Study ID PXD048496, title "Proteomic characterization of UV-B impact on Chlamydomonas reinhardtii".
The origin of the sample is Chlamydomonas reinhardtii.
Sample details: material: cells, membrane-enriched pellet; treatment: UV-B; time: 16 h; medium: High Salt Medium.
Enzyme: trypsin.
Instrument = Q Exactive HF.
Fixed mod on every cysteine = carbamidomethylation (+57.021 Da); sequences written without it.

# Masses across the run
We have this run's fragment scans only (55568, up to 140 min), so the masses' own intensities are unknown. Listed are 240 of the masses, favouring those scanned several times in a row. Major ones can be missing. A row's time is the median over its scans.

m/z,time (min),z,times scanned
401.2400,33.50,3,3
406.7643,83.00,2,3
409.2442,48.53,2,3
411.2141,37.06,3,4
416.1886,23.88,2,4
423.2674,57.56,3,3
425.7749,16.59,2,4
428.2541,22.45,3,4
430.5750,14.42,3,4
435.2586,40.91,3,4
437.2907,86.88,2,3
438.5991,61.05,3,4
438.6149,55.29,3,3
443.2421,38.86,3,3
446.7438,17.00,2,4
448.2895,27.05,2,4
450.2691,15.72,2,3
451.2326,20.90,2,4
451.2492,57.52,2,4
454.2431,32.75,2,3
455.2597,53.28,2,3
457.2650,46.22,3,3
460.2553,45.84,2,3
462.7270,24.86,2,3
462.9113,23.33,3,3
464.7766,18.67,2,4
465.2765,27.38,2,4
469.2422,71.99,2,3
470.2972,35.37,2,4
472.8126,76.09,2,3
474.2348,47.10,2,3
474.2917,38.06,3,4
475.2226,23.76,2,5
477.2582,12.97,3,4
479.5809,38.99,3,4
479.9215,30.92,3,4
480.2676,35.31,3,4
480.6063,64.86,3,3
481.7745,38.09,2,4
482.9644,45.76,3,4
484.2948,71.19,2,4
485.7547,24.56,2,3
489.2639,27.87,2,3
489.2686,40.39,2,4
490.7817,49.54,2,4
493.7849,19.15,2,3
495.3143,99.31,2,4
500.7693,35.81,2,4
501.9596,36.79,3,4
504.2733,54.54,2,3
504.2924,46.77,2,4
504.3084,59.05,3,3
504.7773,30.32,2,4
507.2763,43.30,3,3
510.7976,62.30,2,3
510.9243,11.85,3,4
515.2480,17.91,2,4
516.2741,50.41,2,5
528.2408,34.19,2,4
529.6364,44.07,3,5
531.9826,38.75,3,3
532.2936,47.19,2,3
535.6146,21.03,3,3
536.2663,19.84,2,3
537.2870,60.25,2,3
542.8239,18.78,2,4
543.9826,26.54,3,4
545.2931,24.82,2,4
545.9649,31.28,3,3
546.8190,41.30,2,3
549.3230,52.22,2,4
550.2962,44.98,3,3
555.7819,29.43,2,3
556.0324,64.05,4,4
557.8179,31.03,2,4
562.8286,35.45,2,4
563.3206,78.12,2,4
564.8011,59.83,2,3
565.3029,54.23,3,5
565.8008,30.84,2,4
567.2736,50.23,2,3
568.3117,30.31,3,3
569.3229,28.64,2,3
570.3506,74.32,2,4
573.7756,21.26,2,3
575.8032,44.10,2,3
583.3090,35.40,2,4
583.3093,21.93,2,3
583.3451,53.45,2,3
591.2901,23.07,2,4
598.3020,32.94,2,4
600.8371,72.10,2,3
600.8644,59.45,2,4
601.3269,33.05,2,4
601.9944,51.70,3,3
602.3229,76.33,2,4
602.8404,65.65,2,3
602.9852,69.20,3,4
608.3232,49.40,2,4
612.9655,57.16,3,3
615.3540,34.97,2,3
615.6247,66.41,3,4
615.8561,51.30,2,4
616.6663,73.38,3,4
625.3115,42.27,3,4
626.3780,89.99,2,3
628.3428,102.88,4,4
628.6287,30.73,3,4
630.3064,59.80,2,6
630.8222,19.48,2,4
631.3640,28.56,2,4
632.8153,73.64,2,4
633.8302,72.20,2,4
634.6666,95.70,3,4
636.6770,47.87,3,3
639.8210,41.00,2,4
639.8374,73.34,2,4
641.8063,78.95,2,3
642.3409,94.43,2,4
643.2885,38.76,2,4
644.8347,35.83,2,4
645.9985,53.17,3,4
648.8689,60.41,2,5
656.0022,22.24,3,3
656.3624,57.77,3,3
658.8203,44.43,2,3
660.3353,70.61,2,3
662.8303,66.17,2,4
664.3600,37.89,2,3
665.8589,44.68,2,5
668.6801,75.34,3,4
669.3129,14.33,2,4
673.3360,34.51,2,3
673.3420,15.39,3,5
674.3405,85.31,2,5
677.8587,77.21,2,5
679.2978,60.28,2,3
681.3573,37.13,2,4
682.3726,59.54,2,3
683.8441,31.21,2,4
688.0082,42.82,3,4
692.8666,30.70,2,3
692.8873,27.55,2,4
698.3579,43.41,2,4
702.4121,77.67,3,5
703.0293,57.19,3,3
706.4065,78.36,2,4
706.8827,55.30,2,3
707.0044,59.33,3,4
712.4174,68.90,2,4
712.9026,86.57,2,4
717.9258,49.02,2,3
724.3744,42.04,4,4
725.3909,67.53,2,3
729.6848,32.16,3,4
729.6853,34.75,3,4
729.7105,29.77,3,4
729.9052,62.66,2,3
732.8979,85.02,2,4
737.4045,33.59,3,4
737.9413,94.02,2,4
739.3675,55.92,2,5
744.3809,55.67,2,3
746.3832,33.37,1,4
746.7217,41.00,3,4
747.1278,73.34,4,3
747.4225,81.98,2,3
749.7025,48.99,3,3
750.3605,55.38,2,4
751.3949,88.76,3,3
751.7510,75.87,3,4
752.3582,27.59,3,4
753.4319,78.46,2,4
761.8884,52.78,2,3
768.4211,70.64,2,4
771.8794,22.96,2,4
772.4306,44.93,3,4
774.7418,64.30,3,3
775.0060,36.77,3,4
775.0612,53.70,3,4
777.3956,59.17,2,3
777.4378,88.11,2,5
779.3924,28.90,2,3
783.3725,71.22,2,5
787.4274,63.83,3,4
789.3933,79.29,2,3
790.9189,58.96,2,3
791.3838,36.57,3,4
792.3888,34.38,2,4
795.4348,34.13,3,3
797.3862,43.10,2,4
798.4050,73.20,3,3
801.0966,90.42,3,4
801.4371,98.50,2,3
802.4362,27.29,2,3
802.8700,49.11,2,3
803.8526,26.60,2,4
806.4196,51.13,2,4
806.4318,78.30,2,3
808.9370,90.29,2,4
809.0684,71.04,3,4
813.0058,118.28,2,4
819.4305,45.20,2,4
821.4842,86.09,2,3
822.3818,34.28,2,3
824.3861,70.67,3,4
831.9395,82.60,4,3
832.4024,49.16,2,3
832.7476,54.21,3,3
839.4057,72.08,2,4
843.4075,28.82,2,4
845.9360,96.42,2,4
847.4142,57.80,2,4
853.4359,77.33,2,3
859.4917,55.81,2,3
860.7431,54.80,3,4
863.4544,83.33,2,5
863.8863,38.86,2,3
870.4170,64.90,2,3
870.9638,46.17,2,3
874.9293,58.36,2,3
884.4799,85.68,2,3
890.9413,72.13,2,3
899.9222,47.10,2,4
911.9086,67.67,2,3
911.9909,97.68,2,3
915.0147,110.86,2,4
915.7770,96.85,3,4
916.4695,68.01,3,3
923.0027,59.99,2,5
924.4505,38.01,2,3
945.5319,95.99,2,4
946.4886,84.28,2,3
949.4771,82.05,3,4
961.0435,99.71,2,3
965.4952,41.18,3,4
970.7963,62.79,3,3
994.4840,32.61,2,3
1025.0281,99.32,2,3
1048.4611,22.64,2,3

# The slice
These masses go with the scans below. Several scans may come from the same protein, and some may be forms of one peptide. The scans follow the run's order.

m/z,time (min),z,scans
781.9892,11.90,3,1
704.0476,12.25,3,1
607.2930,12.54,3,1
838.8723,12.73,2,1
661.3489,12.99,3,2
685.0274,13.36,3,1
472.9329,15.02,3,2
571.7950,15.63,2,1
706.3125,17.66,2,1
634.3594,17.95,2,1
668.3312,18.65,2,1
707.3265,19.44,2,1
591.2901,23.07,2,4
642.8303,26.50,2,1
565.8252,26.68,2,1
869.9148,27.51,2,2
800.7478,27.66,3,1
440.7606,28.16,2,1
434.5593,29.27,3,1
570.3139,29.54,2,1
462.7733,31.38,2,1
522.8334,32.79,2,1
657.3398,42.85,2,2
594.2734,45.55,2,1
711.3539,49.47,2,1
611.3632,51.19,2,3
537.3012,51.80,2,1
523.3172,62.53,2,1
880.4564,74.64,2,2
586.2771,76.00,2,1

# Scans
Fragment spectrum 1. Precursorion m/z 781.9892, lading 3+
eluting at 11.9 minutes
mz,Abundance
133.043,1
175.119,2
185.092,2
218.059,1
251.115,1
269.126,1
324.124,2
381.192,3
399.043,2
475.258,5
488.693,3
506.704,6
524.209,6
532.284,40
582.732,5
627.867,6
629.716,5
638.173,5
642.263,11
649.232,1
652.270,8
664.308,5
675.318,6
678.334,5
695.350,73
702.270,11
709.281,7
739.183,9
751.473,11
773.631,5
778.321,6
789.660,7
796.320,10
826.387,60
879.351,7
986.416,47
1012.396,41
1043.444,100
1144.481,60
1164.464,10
What it could be:
- AEAHDQGSTDSTTGCMYGTAQR (almost certain, 99%)
Fragment ions: 133.043 = imm. C(cam); 175.119 = y1; 218.059 = internal GC; 475.258 = y4; 506.704 = b10++; 524.209 = b5; 532.284 = y5; 642.263 = b13-H2O++; 652.270 = b6; 695.350 = y6; 709.281 = b7; 778.321 = b8-H2O; 796.320 = b8; 826.387 = y7; 879.351 = b9-H2O; 986.416 = y8; 1012.396 = b10; 1043.444 = y9; 1144.481 = y10

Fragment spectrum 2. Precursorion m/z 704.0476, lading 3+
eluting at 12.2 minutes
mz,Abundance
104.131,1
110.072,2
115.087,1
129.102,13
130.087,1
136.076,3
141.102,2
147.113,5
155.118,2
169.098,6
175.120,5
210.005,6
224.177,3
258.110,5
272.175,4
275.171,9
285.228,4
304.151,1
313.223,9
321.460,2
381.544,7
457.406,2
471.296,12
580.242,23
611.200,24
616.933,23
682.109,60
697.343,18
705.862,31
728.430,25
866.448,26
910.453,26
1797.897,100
What it could be:
- KLAPASESAANTQDRVPVGAK (about even, 60%)
Fragment ions: 129.102 = y1-H2O; 130.087 = y1-NH3; 147.113 = y1; 224.177 = b2-H2O; 275.171 = y3; 285.228 = a3; 313.223 = b3; 471.296 = y5; 1797.897 = y18

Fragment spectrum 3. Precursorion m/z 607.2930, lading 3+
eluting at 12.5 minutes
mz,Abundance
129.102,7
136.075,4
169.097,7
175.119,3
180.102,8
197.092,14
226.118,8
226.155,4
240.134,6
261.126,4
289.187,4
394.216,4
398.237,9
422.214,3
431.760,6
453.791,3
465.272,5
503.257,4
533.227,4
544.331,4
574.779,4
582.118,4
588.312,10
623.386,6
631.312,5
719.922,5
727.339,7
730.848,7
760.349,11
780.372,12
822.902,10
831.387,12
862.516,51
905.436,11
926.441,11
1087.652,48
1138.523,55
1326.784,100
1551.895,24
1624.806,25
What it could be:
- IM(ox)VANHPDSGGSSYVAAK (highly likely, 90%)
Fragment ions: 129.102 = y1-H2O; 136.075 = imm. Y; 261.126 = b2; 289.187 = y3; 730.848 = y15++; 780.372 = y16++; 926.441 = y10; 1138.523 = y12

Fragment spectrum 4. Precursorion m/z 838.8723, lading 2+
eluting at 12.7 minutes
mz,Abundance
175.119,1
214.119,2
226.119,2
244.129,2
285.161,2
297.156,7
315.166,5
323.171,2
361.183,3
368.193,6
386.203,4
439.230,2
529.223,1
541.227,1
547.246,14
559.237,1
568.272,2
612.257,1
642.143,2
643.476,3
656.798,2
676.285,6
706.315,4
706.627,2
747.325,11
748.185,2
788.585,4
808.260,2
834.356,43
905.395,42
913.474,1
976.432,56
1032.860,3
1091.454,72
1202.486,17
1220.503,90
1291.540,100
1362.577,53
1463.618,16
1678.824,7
What it could be:
- AAATAAEDAASAEGEGER (almost certain, 99%)
Fragment ions: 175.119 = y1; 214.119 = b3; 226.119 = internal AAT-H2O; 244.129 = internal AAT; 297.156 = b4-H2O; 315.166 = b4; 361.183 = y3; 368.193 = b5-H2O; 386.203 = b5; 439.230 = b6-H2O; 547.246 = y5; 568.272 = b7-H2O; 676.285 = y6; 747.325 = y7; 834.356 = y8; 905.395 = y9; 976.432 = y10; 1091.454 = y11; 1202.486 = y12-H2O; 1220.503 = y12; 1291.540 = y13; 1362.577 = y14; 1463.618 = y15

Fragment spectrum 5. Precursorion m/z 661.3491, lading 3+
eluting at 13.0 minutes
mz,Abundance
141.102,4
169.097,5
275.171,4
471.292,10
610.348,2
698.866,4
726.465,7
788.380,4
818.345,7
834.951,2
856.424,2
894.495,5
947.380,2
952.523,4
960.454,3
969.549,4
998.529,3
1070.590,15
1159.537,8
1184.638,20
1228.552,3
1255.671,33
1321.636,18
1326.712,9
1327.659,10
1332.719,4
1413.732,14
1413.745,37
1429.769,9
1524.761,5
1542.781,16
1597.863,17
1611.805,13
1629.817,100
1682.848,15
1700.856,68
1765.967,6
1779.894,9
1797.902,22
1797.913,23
What it could be:
- LAPASESAANTQDRVPVGAK (almost certain, 99%)
Fragment ions: 141.102 = internal AP-CO; 169.097 = internal AP; 275.171 = y3; 471.292 = y5; 698.866 = y14-NH3++; 726.465 = y7; 952.523 = y9-NH3; 969.549 = y9; 1070.590 = y10; 1184.638 = y11; 1255.671 = y12; 1326.712 = y13; 1413.745 = y14; 1542.781 = y15; 1611.805 = y16-H2O; 1629.817 = y16; 1682.848 = y17-H2O; 1700.856 = y17; 1779.894 = y18-H2O; 1797.913 = y18

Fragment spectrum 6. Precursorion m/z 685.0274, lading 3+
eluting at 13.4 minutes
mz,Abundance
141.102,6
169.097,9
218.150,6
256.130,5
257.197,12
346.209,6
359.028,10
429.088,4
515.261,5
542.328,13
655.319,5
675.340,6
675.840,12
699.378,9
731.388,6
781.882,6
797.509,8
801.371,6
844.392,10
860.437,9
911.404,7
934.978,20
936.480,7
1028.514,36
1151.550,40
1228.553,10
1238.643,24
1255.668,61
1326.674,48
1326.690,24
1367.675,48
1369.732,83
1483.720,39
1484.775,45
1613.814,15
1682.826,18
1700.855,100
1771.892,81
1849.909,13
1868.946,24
Relative to scan 5, the neutral mass is about 71.03 Da heavier. Shifted by that mass: that scan's y3 to 346.209 (y4 here), y5 to 542.328 (y6 here), y11 to 1255.668 (y12 here), y14 to 1484.775 (y15 here), y15 to 1613.814 (y16 here).
What it could be:
- LAPASESAANTQDRVPVGAKA (almost certain, 99%)
Fragment ions: 141.102 = internal AP-CO; 169.097 = internal AP; 218.150 = y2; 256.130 = internal PAS; 346.209 = y4; 542.328 = y6; 699.378 = y14++; 934.978 = y19++; 1238.643 = y12-NH3; 1255.668 = y12; 1484.775 = y15; 1613.814 = y16; 1682.826 = y17-H2O; 1700.855 = y17; 1771.892 = y18; 1868.946 = y19

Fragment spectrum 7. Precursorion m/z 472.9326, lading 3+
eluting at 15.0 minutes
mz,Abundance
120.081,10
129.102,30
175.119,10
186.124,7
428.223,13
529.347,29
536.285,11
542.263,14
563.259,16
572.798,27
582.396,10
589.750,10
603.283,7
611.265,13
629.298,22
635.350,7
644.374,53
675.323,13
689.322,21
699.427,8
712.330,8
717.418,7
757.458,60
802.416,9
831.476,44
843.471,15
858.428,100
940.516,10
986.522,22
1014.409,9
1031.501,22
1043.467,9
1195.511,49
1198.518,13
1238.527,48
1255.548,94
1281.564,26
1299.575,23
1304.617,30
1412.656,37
What it could be:
- LGFIKPSEQQAAK (about even, 60%)
Fragment ions: 120.081 = imm. F; 129.102 = y1-H2O; 858.428 = y8; 986.522 = y9

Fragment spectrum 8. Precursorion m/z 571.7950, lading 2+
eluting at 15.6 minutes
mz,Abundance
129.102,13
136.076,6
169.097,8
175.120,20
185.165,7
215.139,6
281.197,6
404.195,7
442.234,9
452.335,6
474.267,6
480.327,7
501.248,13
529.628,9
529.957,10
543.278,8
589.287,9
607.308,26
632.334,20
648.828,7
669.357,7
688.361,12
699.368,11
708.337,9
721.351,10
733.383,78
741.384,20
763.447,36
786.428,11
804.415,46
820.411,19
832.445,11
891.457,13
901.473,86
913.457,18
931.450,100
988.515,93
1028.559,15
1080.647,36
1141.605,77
What it could be:
- GPPAVNPEAYK (almost certain, 99%)
Fragment ions: 129.102 = y1-H2O; 136.076 = imm. Y; 543.278 = y10++; 589.287 = y5-H2O; 607.308 = y5; 721.351 = y6; 820.411 = y7; 891.457 = y8; 988.515 = y9

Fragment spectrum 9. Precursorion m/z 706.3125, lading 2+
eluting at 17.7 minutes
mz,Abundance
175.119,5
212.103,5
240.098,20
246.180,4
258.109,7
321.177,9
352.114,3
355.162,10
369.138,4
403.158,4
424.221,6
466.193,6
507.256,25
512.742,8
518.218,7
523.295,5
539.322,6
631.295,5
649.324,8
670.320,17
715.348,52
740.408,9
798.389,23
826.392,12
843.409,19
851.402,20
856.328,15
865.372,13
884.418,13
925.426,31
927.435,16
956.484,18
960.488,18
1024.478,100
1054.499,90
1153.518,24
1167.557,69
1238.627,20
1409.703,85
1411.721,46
What it could be:
- EQEPEQYWSSK picked at isotope +1 (almost certain, 99%)
Fragment ions: 240.098 = b2-H2O; 258.109 = b2; 321.177 = y3; 355.162 = internal QEP; 369.138 = b3-H2O; 466.193 = b4-H2O; 507.256 = y4; 512.742 = y8++; 670.320 = y5; 798.389 = y6; 1024.478 = y8; 1153.518 = y9

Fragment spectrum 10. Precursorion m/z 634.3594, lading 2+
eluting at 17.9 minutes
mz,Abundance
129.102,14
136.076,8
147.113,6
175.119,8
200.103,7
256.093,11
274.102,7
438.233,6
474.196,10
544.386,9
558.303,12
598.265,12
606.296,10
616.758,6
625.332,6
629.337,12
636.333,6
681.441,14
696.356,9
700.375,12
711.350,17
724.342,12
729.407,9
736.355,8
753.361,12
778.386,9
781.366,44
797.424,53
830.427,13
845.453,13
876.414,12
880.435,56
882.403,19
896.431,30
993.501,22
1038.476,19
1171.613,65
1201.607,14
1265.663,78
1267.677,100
What it could be:
- (pyro)-QAYQLHGVLKK (almost certain, 99%)
Fragment ions: 129.102 = y1-H2O; 136.076 = imm. Y; 147.113 = y1; 474.196 = b4; 544.386 = y5; 681.441 = y6; 724.342 = b6; 781.366 = b7; 880.435 = b8; 993.501 = b9
Another precursor seems to contribute: DSAVNAICYGAK [z=2] - 274.102 = b3; 438.233 = y4; 598.265 = y5; 711.350 = y6; 896.431 = y8

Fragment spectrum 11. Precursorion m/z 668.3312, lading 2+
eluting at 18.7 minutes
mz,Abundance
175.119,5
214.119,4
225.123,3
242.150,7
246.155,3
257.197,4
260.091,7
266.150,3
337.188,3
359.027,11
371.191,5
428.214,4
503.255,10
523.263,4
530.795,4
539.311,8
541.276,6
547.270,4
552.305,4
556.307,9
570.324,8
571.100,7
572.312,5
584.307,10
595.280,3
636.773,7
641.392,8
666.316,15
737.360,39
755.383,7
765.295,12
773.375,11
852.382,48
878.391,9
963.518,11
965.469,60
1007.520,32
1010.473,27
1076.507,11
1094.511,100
What it could be:
- LQEIDAYGAEAR (almost certain, 99%)
Fragment ions: 175.119 = y1; 225.123 = b2-NH3; 242.150 = b2; 246.155 = y2; 371.191 = b3; 503.255 = y5; 666.316 = y6; 737.360 = y7; 852.382 = y8; 965.469 = y9; 1076.507 = y10-H2O; 1094.511 = y10

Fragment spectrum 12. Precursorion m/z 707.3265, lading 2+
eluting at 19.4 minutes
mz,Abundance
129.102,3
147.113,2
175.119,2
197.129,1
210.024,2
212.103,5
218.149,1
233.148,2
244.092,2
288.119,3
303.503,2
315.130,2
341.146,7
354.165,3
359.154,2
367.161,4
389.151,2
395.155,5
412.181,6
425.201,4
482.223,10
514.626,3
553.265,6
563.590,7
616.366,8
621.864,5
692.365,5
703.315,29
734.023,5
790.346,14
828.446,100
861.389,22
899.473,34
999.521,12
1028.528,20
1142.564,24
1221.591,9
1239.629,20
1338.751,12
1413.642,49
What it could be:
- (pyro)-QLEAGAASPEACAR (almost certain, 99%)
Fragment ions: 175.119 = y1; 197.129 = a2; 354.165 = b3; 425.201 = b4; 482.223 = b5; 553.265 = b6; 703.315 = y6; 790.346 = y7; 861.389 = y8; 1413.642 = p
Another precursor seems to contribute: TAPNEAPDVGELAK [z=2] - 147.113 = y1; 218.149 = y2; 616.366 = y6; 828.446 = y8; 1028.528 = y10; 1142.564 = y11

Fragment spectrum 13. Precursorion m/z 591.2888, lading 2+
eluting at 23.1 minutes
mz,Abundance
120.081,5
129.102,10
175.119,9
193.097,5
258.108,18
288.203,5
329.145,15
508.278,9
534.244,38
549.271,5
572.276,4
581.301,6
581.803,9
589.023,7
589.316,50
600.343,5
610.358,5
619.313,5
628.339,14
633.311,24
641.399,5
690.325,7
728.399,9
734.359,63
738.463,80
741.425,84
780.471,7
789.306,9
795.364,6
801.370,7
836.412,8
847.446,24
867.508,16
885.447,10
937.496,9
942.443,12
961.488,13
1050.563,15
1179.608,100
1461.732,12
What it could be:
- GYNLTVGGGMGR (almost certain, 99%)
Fragment ions: 175.119 = y1; 193.097 = a2; 534.244 = y6; 549.271 = b5; 633.311 = y7; 734.359 = y8; 847.446 = y9; 961.488 = y10

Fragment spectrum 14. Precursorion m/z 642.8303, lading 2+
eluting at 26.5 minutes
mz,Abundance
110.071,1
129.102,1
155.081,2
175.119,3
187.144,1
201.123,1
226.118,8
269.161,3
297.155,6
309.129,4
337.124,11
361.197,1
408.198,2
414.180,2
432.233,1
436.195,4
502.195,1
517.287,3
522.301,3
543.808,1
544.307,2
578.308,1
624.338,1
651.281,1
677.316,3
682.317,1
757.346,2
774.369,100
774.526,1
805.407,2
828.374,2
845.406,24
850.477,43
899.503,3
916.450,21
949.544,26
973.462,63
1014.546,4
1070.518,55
What it could be:
- LTPGAAPCGVWR (almost certain, 99%)
Fragment ions: 155.081 = internal PG; 175.119 = y1; 187.144 = a2; 226.118 = internal PGA; 297.155 = internal PGAA; 361.197 = y2; 414.180 = internal PCGV; 517.287 = y4; 677.316 = y5; 757.346 = y6-NH3; 774.369 = y6; 828.374 = y7-NH3; 845.406 = y7; 916.450 = y8; 973.462 = y9; 1070.518 = y10

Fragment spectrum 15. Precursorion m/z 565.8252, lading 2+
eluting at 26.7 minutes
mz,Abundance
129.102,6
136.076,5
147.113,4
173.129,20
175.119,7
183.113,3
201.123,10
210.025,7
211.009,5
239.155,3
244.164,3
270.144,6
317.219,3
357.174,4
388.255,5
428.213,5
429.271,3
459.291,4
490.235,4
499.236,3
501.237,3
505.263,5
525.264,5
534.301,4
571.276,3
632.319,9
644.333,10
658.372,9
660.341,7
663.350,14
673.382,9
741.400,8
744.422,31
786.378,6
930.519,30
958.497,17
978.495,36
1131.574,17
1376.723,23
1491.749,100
What it could be:
- VTSVADVAALGK (almost certain, 99%)
Fragment ions: 129.102 = y1-H2O; 147.113 = y1; 173.129 = a2; 183.113 = b2-H2O; 201.123 = b2; 270.144 = b3-H2O; 317.219 = y3; 357.174 = internal ADVA; 388.255 = y4; 459.291 = y5; 673.382 = y7; 744.422 = y8; 930.519 = y10

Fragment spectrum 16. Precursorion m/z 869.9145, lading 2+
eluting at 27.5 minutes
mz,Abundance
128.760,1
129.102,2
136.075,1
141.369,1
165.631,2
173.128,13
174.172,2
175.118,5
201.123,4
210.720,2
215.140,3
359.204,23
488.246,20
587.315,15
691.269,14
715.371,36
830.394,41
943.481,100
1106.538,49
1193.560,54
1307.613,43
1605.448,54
What it could be:
- SIGSSNSYLDQVEPSR (almost certain, 99%)
Fragment ions: 136.075 = imm. Y; 173.128 = a2; 175.118 = y1; 201.123 = b2; 359.204 = y3; 488.246 = y4; 587.315 = y5; 715.371 = y6; 830.394 = y7; 943.481 = y8; 1106.538 = y9; 1193.560 = y10; 1307.613 = y11

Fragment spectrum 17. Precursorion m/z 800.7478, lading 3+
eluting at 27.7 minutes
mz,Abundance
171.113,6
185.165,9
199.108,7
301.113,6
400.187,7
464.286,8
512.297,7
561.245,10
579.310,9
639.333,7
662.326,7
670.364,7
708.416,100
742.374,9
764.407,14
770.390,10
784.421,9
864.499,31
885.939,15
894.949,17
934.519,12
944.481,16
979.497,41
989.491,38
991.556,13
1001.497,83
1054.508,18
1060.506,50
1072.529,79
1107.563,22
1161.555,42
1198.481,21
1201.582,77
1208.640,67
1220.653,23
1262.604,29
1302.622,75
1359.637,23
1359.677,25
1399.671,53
What it could be:
- VLNDAVSEGGHLTQDGVPVVTHR (highly likely, 90%)
Fragment ions: 185.165 = a2; 301.113 = internal NDA; 512.297 = y4; 708.416 = y6; 864.499 = y8; 885.939 = y17-H2O++; 894.949 = y17++; 944.481 = y18++; 1208.640 = y11

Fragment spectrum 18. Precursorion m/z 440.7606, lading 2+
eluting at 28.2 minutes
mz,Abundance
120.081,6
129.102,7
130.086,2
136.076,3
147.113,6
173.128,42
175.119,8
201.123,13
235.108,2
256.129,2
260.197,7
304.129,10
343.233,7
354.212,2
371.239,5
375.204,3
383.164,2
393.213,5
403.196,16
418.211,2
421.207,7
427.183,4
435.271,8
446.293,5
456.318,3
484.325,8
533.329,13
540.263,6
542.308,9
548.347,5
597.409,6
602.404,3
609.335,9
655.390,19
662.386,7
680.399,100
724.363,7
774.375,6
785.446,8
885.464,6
What it could be:
- TVFSSVIK (almost certain, 99%)
Fragment ions: 120.081 = imm. F; 129.102 = y1-H2O; 130.086 = y1-NH3; 147.113 = y1; 173.128 = a2; 201.123 = b2; 235.108 = internal FS; 260.197 = y2; 421.207 = internal VFSS; 446.293 = y4; 533.329 = y5; 662.386 = y6-H2O; 680.399 = y6

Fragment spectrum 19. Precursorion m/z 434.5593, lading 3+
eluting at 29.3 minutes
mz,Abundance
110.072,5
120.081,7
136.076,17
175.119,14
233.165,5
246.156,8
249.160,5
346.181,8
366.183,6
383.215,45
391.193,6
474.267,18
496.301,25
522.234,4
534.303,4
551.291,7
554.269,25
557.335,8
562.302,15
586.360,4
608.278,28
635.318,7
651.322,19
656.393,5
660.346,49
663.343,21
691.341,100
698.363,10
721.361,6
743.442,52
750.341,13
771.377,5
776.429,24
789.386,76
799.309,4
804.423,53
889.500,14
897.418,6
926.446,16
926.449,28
What it could be:
- YLVHEWGIER (almost certain, 99%)
Fragment ions: 110.072 = imm. H; 136.076 = imm. Y; 175.119 = y1; 249.160 = a2; 474.267 = y4; 660.346 = y5; 771.377 = y6-H2O; 789.386 = y6; 926.449 = y7
Another precursor seems to contribute: YRELELIHAR [z=3] - 246.156 = y2; 383.215 = y3; 496.301 = y4; 562.302 = b4; 691.341 = b5; 804.423 = b6

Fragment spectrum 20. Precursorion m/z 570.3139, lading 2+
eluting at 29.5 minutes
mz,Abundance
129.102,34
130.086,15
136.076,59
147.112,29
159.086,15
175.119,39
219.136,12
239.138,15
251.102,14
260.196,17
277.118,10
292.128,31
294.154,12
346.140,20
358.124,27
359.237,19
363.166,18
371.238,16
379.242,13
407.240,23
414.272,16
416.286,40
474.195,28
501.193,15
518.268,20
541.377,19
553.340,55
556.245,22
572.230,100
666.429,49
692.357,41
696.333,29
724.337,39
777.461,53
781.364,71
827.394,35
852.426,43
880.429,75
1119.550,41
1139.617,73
Relative to scan 10, the neutral mass is about 128.09 Da lighter. Shared peaks include that scan's b4, b6, b7, b8 and y1. Shifted by that mass: scan 10's y5 to 416.286 (y4 here), y6 to 553.340 (y5 here).
What it could be:
- (pyro)-QAYQLHGVLK (almost certain, 99%)
Fragment ions: 129.102 = y1-H2O; 130.086 = y1-NH3; 136.076 = imm. Y; 147.112 = y1; 260.196 = y2; 292.128 = internal YQ; 294.154 = internal HGV; 346.140 = b3; 363.166 = internal AYQ; 407.240 = internal LHGV; 416.286 = y4; 474.195 = b4; 553.340 = y5; 666.429 = y6; 724.337 = b6; 777.461 = y7-NH3; 781.364 = b7; 880.429 = b8; 1139.617 = p

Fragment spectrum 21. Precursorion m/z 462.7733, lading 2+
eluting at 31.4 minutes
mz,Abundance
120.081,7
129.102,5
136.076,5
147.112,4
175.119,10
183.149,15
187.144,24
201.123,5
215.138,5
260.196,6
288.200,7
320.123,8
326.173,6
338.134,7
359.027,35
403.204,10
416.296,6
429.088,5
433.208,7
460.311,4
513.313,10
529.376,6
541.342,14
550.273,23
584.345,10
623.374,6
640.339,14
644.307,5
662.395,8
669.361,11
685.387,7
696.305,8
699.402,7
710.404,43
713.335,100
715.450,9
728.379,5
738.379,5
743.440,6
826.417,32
What it could be:
- TLSYSILK (almost certain, 99%)
Fragment ions: 129.102 = y1-H2O; 136.076 = imm. Y; 147.112 = y1; 187.144 = a2; 215.138 = b2; 260.196 = y2; 460.311 = y4; 623.374 = y5; 710.404 = y6

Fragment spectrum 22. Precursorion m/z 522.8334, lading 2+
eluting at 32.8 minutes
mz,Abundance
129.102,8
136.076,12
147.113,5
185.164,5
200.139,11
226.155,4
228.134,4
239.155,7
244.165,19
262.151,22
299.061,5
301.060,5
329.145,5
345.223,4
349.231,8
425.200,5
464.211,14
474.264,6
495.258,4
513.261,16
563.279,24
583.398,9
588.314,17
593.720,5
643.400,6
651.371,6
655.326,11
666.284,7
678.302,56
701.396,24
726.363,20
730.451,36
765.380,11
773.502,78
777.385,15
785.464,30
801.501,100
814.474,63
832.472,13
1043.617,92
What it could be:
- RLIISFAPK (more likely than not, 65%)
Fragment ions: 129.102 = y1-H2O; 147.113 = y1; 226.155 = y2-H2O; 244.165 = y2; 583.398 = b5; 730.451 = b6; 773.502 = a7; 801.501 = b7

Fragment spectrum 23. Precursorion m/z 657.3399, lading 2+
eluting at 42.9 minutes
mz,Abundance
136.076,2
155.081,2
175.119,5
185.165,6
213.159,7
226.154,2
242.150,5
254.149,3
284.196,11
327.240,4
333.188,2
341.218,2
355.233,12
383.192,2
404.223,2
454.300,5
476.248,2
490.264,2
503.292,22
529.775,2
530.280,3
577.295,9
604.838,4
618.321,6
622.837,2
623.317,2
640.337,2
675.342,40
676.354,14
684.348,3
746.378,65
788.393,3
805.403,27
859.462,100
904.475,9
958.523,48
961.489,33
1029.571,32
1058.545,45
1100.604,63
What it could be: unidentified
Seems to contain ions of: LVAAVLAGDVAGTR [z=2] - 175.119 = y1; 213.159 = b2; 284.196 = b3; 333.188 = y3; 355.233 = b4; 404.223 = y4; 454.300 = b5; 503.292 = y5; 618.321 = y6; 675.342 = y7; 746.378 = y8; 859.462 = y9; 1029.571 = y11; 1100.604 = y12

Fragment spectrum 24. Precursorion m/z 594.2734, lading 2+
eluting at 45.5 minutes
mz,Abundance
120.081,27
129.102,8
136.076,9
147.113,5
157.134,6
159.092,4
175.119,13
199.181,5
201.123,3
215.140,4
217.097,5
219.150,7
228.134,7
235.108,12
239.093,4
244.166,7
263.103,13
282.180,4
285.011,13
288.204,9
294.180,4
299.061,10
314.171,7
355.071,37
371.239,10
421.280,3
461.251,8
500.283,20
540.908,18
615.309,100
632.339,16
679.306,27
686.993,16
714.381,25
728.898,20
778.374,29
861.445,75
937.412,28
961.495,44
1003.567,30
What it could be:
- FDFVDEM(ox)LR (almost certain, 99%)
Fragment ions: 120.081 = imm. F; 175.119 = y1; 235.108 = a2; 263.103 = b2; 288.204 = y2; 371.239 = y3-CH4SO; 500.283 = y4-CH4SO; 615.309 = y5-CH4SO; 679.306 = y5; 714.381 = y6-CH4SO; 778.374 = y6; 861.445 = y7-CH4SO

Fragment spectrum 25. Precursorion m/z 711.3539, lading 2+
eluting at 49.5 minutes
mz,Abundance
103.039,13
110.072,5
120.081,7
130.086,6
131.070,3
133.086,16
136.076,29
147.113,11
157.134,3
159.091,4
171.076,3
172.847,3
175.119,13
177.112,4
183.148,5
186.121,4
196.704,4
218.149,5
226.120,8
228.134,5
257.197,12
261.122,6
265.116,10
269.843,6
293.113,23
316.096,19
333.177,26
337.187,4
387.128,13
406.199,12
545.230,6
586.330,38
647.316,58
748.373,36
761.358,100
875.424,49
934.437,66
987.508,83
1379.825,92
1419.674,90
What it could be:
- AAYELINAGWDAK (almost certain, 98%)
Fragment ions: 130.086 = y1-NH3; 136.076 = imm. Y; 147.113 = y1; 159.091 = imm. W; 218.149 = y2; 333.177 = y3; 406.199 = internal YEL; 647.316 = y6; 761.358 = y7

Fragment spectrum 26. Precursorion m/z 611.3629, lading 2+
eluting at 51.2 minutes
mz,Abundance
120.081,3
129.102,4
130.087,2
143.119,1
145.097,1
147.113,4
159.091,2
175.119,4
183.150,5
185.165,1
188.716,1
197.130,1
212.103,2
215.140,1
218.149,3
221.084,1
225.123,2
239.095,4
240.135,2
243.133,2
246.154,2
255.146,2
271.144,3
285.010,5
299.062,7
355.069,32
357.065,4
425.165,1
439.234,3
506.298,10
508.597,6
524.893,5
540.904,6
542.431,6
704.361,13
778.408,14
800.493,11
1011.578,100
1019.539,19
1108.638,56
What it could be:
- LPPNVQELLAK (almost certain, 99%)
Fragment ions: 129.102 = y1-H2O; 130.087 = y1-NH3; 147.113 = y1; 183.150 = a2; 212.103 = internal PN; 215.140 = internal EL-CO; 218.149 = y2; 225.123 = internal EL-H2O; 243.133 = internal EL; 439.234 = internal PNVQ; 506.298 = y9++; 778.408 = b7; 800.493 = y7; 1011.578 = y9; 1108.638 = y10

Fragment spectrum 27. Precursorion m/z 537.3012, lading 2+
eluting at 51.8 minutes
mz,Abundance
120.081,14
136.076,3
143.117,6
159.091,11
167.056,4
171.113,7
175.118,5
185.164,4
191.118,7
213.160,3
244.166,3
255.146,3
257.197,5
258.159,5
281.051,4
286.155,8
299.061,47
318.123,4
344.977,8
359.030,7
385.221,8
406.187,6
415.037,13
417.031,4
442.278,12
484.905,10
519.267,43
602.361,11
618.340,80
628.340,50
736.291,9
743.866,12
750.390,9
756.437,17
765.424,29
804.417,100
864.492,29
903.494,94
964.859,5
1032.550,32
What it could be:
- AVVWVLACR (almost certain, 99%)
Fragment ions: 143.117 = a2; 159.091 = imm. W; 171.113 = b2; 175.118 = y1; 185.164 = internal VL-CO; 213.160 = internal VL; 258.159 = internal VW-CO; 286.155 = internal VW; 318.123 = y2-NH3; 385.221 = internal VVW; 406.187 = y3; 519.267 = y4; 618.340 = y5; 804.417 = y6; 903.494 = y7
Another precursor seems to contribute: AFGDWEFKGEGLPR [z=3] - 442.278 = y4; 628.340 = y6; 756.437 = y7; 1032.550 = y9

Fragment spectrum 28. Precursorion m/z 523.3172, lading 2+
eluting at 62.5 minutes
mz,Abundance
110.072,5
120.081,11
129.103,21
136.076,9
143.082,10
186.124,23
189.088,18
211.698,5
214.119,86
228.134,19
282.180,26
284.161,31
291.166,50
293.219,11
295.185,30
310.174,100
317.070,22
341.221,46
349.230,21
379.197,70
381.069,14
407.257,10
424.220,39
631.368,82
What it could be:
- STLLNLISGK (highly likely, 90%)
Fragment ions: 129.103 = y1-H2O; 186.124 = y2-H2O; 189.088 = b2; 284.161 = b3-H2O; 291.166 = y3; 341.221 = internal LLN; 631.368 = y6

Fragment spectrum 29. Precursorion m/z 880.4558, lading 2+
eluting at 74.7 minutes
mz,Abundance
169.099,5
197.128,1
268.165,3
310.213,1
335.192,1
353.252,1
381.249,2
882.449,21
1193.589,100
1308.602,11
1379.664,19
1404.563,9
What it could be:
- APVLADPVDFEQVGFR (highly likely, 90%)
Fragment ions: 169.099 = b2; 197.128 = internal PV; 268.165 = b3; 310.213 = internal PVL; 353.252 = a4; 381.249 = b4; 882.449 = y7; 1193.589 = y10; 1308.602 = y11; 1379.664 = y12

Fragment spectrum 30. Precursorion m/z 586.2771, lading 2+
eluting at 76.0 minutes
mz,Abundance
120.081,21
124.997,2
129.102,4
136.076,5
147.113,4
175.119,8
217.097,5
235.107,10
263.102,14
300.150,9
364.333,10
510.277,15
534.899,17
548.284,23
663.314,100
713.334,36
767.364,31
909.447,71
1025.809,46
Against scan 24, this peptide measures about 15.99 Da lighter. Shared peaks include that scan's b2 and y1. Moved by the same mass: scan 24's y5 to 663.314.
What it could be:
- FDFVDEMLR (almost certain, 99%)
Fragment ions: 120.081 = imm. F; 175.119 = y1; 235.107 = a2; 263.102 = b2; 548.284 = y4; 663.314 = y5; 909.447 = y7

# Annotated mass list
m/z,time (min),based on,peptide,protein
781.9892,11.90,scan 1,AEAHDQGSTDSTTGCMYGTAQR,Pherophorin domain-containing protein (A0A2K3E1H8)
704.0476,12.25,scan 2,KLAPASESAANTQDRVPVGAK (uncertain),"Cyanobacterial-type MPBQ/MSBQ methyltransferase (Q6WEE4), if the peptide is right"
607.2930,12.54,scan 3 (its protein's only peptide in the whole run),IM(ox)VANHPDSGGSSYVAAK,Uncharacterized protein (A8J0E8) (rests on one peptide)
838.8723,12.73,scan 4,AAATAAEDAASAEGEGER,Uncharacterized protein (A0A2K3DEJ5)
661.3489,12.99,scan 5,LAPASESAANTQDRVPVGAK,Cyanobacterial-type MPBQ/MSBQ methyltransferase (Q6WEE4)
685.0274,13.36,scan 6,LAPASESAANTQDRVPVGAKA,Cyanobacterial-type MPBQ/MSBQ methyltransferase (Q6WEE4)
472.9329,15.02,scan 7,LGFIKPSEQQAAK (uncertain),"Uncharacterized protein (A0A2K3DEJ5), if the peptide is right"
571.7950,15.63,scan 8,GPPAVNPEAYK,STI1 domain-containing protein (A0A2K3DY96)
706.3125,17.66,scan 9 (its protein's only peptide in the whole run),EQEPEQYWSSK picked at isotope +1,Uncharacterized protein (A8J2N2) (rests on one peptide)
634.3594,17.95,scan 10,(pyro)-QAYQLHGVLKK,Uncharacterized protein (A0A2K3DGU2)
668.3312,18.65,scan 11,LQEIDAYGAEAR,ABC transporter domain-containing protein (A0A2K3D8H9)
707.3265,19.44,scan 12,(pyro)-QLEAGAASPEACAR,Uncharacterized protein (A0A2K3DEJ5)
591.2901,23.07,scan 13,GYNLTVGGGMGR,Uncharacterized protein (A0A2K3DGU2)
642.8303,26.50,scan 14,LTPGAAPCGVWR,Pherophorin domain-containing protein (A0A2K3E1H8)
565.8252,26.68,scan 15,VTSVADVAALGK,protein-serine/threonine phosphatase (A0A2K3DAN5)
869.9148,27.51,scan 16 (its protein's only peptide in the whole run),SIGSSNSYLDQVEPSR,Uncharacterized protein (A0A2K3DLE1) (rests on one peptide)
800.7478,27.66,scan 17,VLNDAVSEGGHLTQDGVPVVTHR,Uncharacterized protein (A0A2K3D5P3)
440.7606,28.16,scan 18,TVFSSVIK,Uncharacterized protein (A0A2K3DGU2)
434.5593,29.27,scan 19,YLVHEWGIER,Uncharacterized protein (A0A2K3DGU2)
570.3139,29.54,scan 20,(pyro)-QAYQLHGVLK,Uncharacterized protein (A0A2K3DGU2)
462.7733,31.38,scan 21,TLSYSILK,Magnesium-protoporphyrin IX methyltransferase C-terminal domain-containing protein (A8JGJ6)
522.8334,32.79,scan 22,RLIISFAPK (uncertain),"Magnesium-protoporphyrin IX methyltransferase C-terminal domain-containing protein (A8JGJ6), if the peptide is right"
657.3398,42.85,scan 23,unlabelled,-
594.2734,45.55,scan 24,FDFVDEM(ox)LR,Cyanobacterial-type MPBQ/MSBQ methyltransferase (Q6WEE4)
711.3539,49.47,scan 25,AAYELINAGWDAK,Uncharacterized protein (A8JEQ7)
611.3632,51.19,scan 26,LPPNVQELLAK,Uncharacterized protein (A0A2K3D5P3)
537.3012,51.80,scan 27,AVVWVLACR,Uncharacterized protein (A0A2K3D5P3)
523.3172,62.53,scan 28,STLLNLISGK,ABC transporter domain-containing protein (A0A2K3D8H9)
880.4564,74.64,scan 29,APVLADPVDFEQVGFR,Uncharacterized protein (A8JEQ7)
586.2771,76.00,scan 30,FDFVDEMLR,Cyanobacterial-type MPBQ/MSBQ methyltransferase (Q6WEE4)

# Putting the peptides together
- Scans 1 and 14: 2 peptides of Pherophorin domain-containing protein (CHLRE_02g094450v5, A0A2K3E1H8). These scans cover residues 403-424 and 614-625 of its 819 residues.
- Scans 4 and 12: 2 peptides of Uncharacterized protein (CHLRE_09g395880v5, A0A2K3DEJ5). These scans cover residues 287-304 and 612-625 of its 788 residues. Scan 7 may belong here too.
- Scans 5, 6, 24 and 30: 3 peptides of Cyanobacterial-type MPBQ/MSBQ methyltransferase (CHLRE_14g624350v5, Q6WEE4). These scans cover residues 168-176 and 405-425 of its 425 residues. Scan 2 may belong here too.
- Scans 10, 13, 18, 19 and 20: 5 peptides of Uncharacterized protein (CHLRE_08g365692v5, A0A2K3DGU2). These scans cover residues 137-147, 151-158, 292-303 and 353-362 of its 490 residues.
- Scans 11 and 28: 2 peptides of ABC transporter domain-containing protein (CHLRE_11g478128v5, A0A2K3D8H9). These scans cover residues 345-356 and 582-591 of its 761 residues.
- Scans 17, 26 and 27: 3 peptides of Uncharacterized protein (CHLRE_12g558600v5, A0A2K3D5P3). These scans cover residues 165-175, 308-316 and 382-404 of its 480 residues.
- Scans 25 and 29: 2 peptides of Uncharacterized protein (CHLRE_04g217910v5, A8JEQ7). These scans cover residues 50-65 and 239-251 of its 275 residues.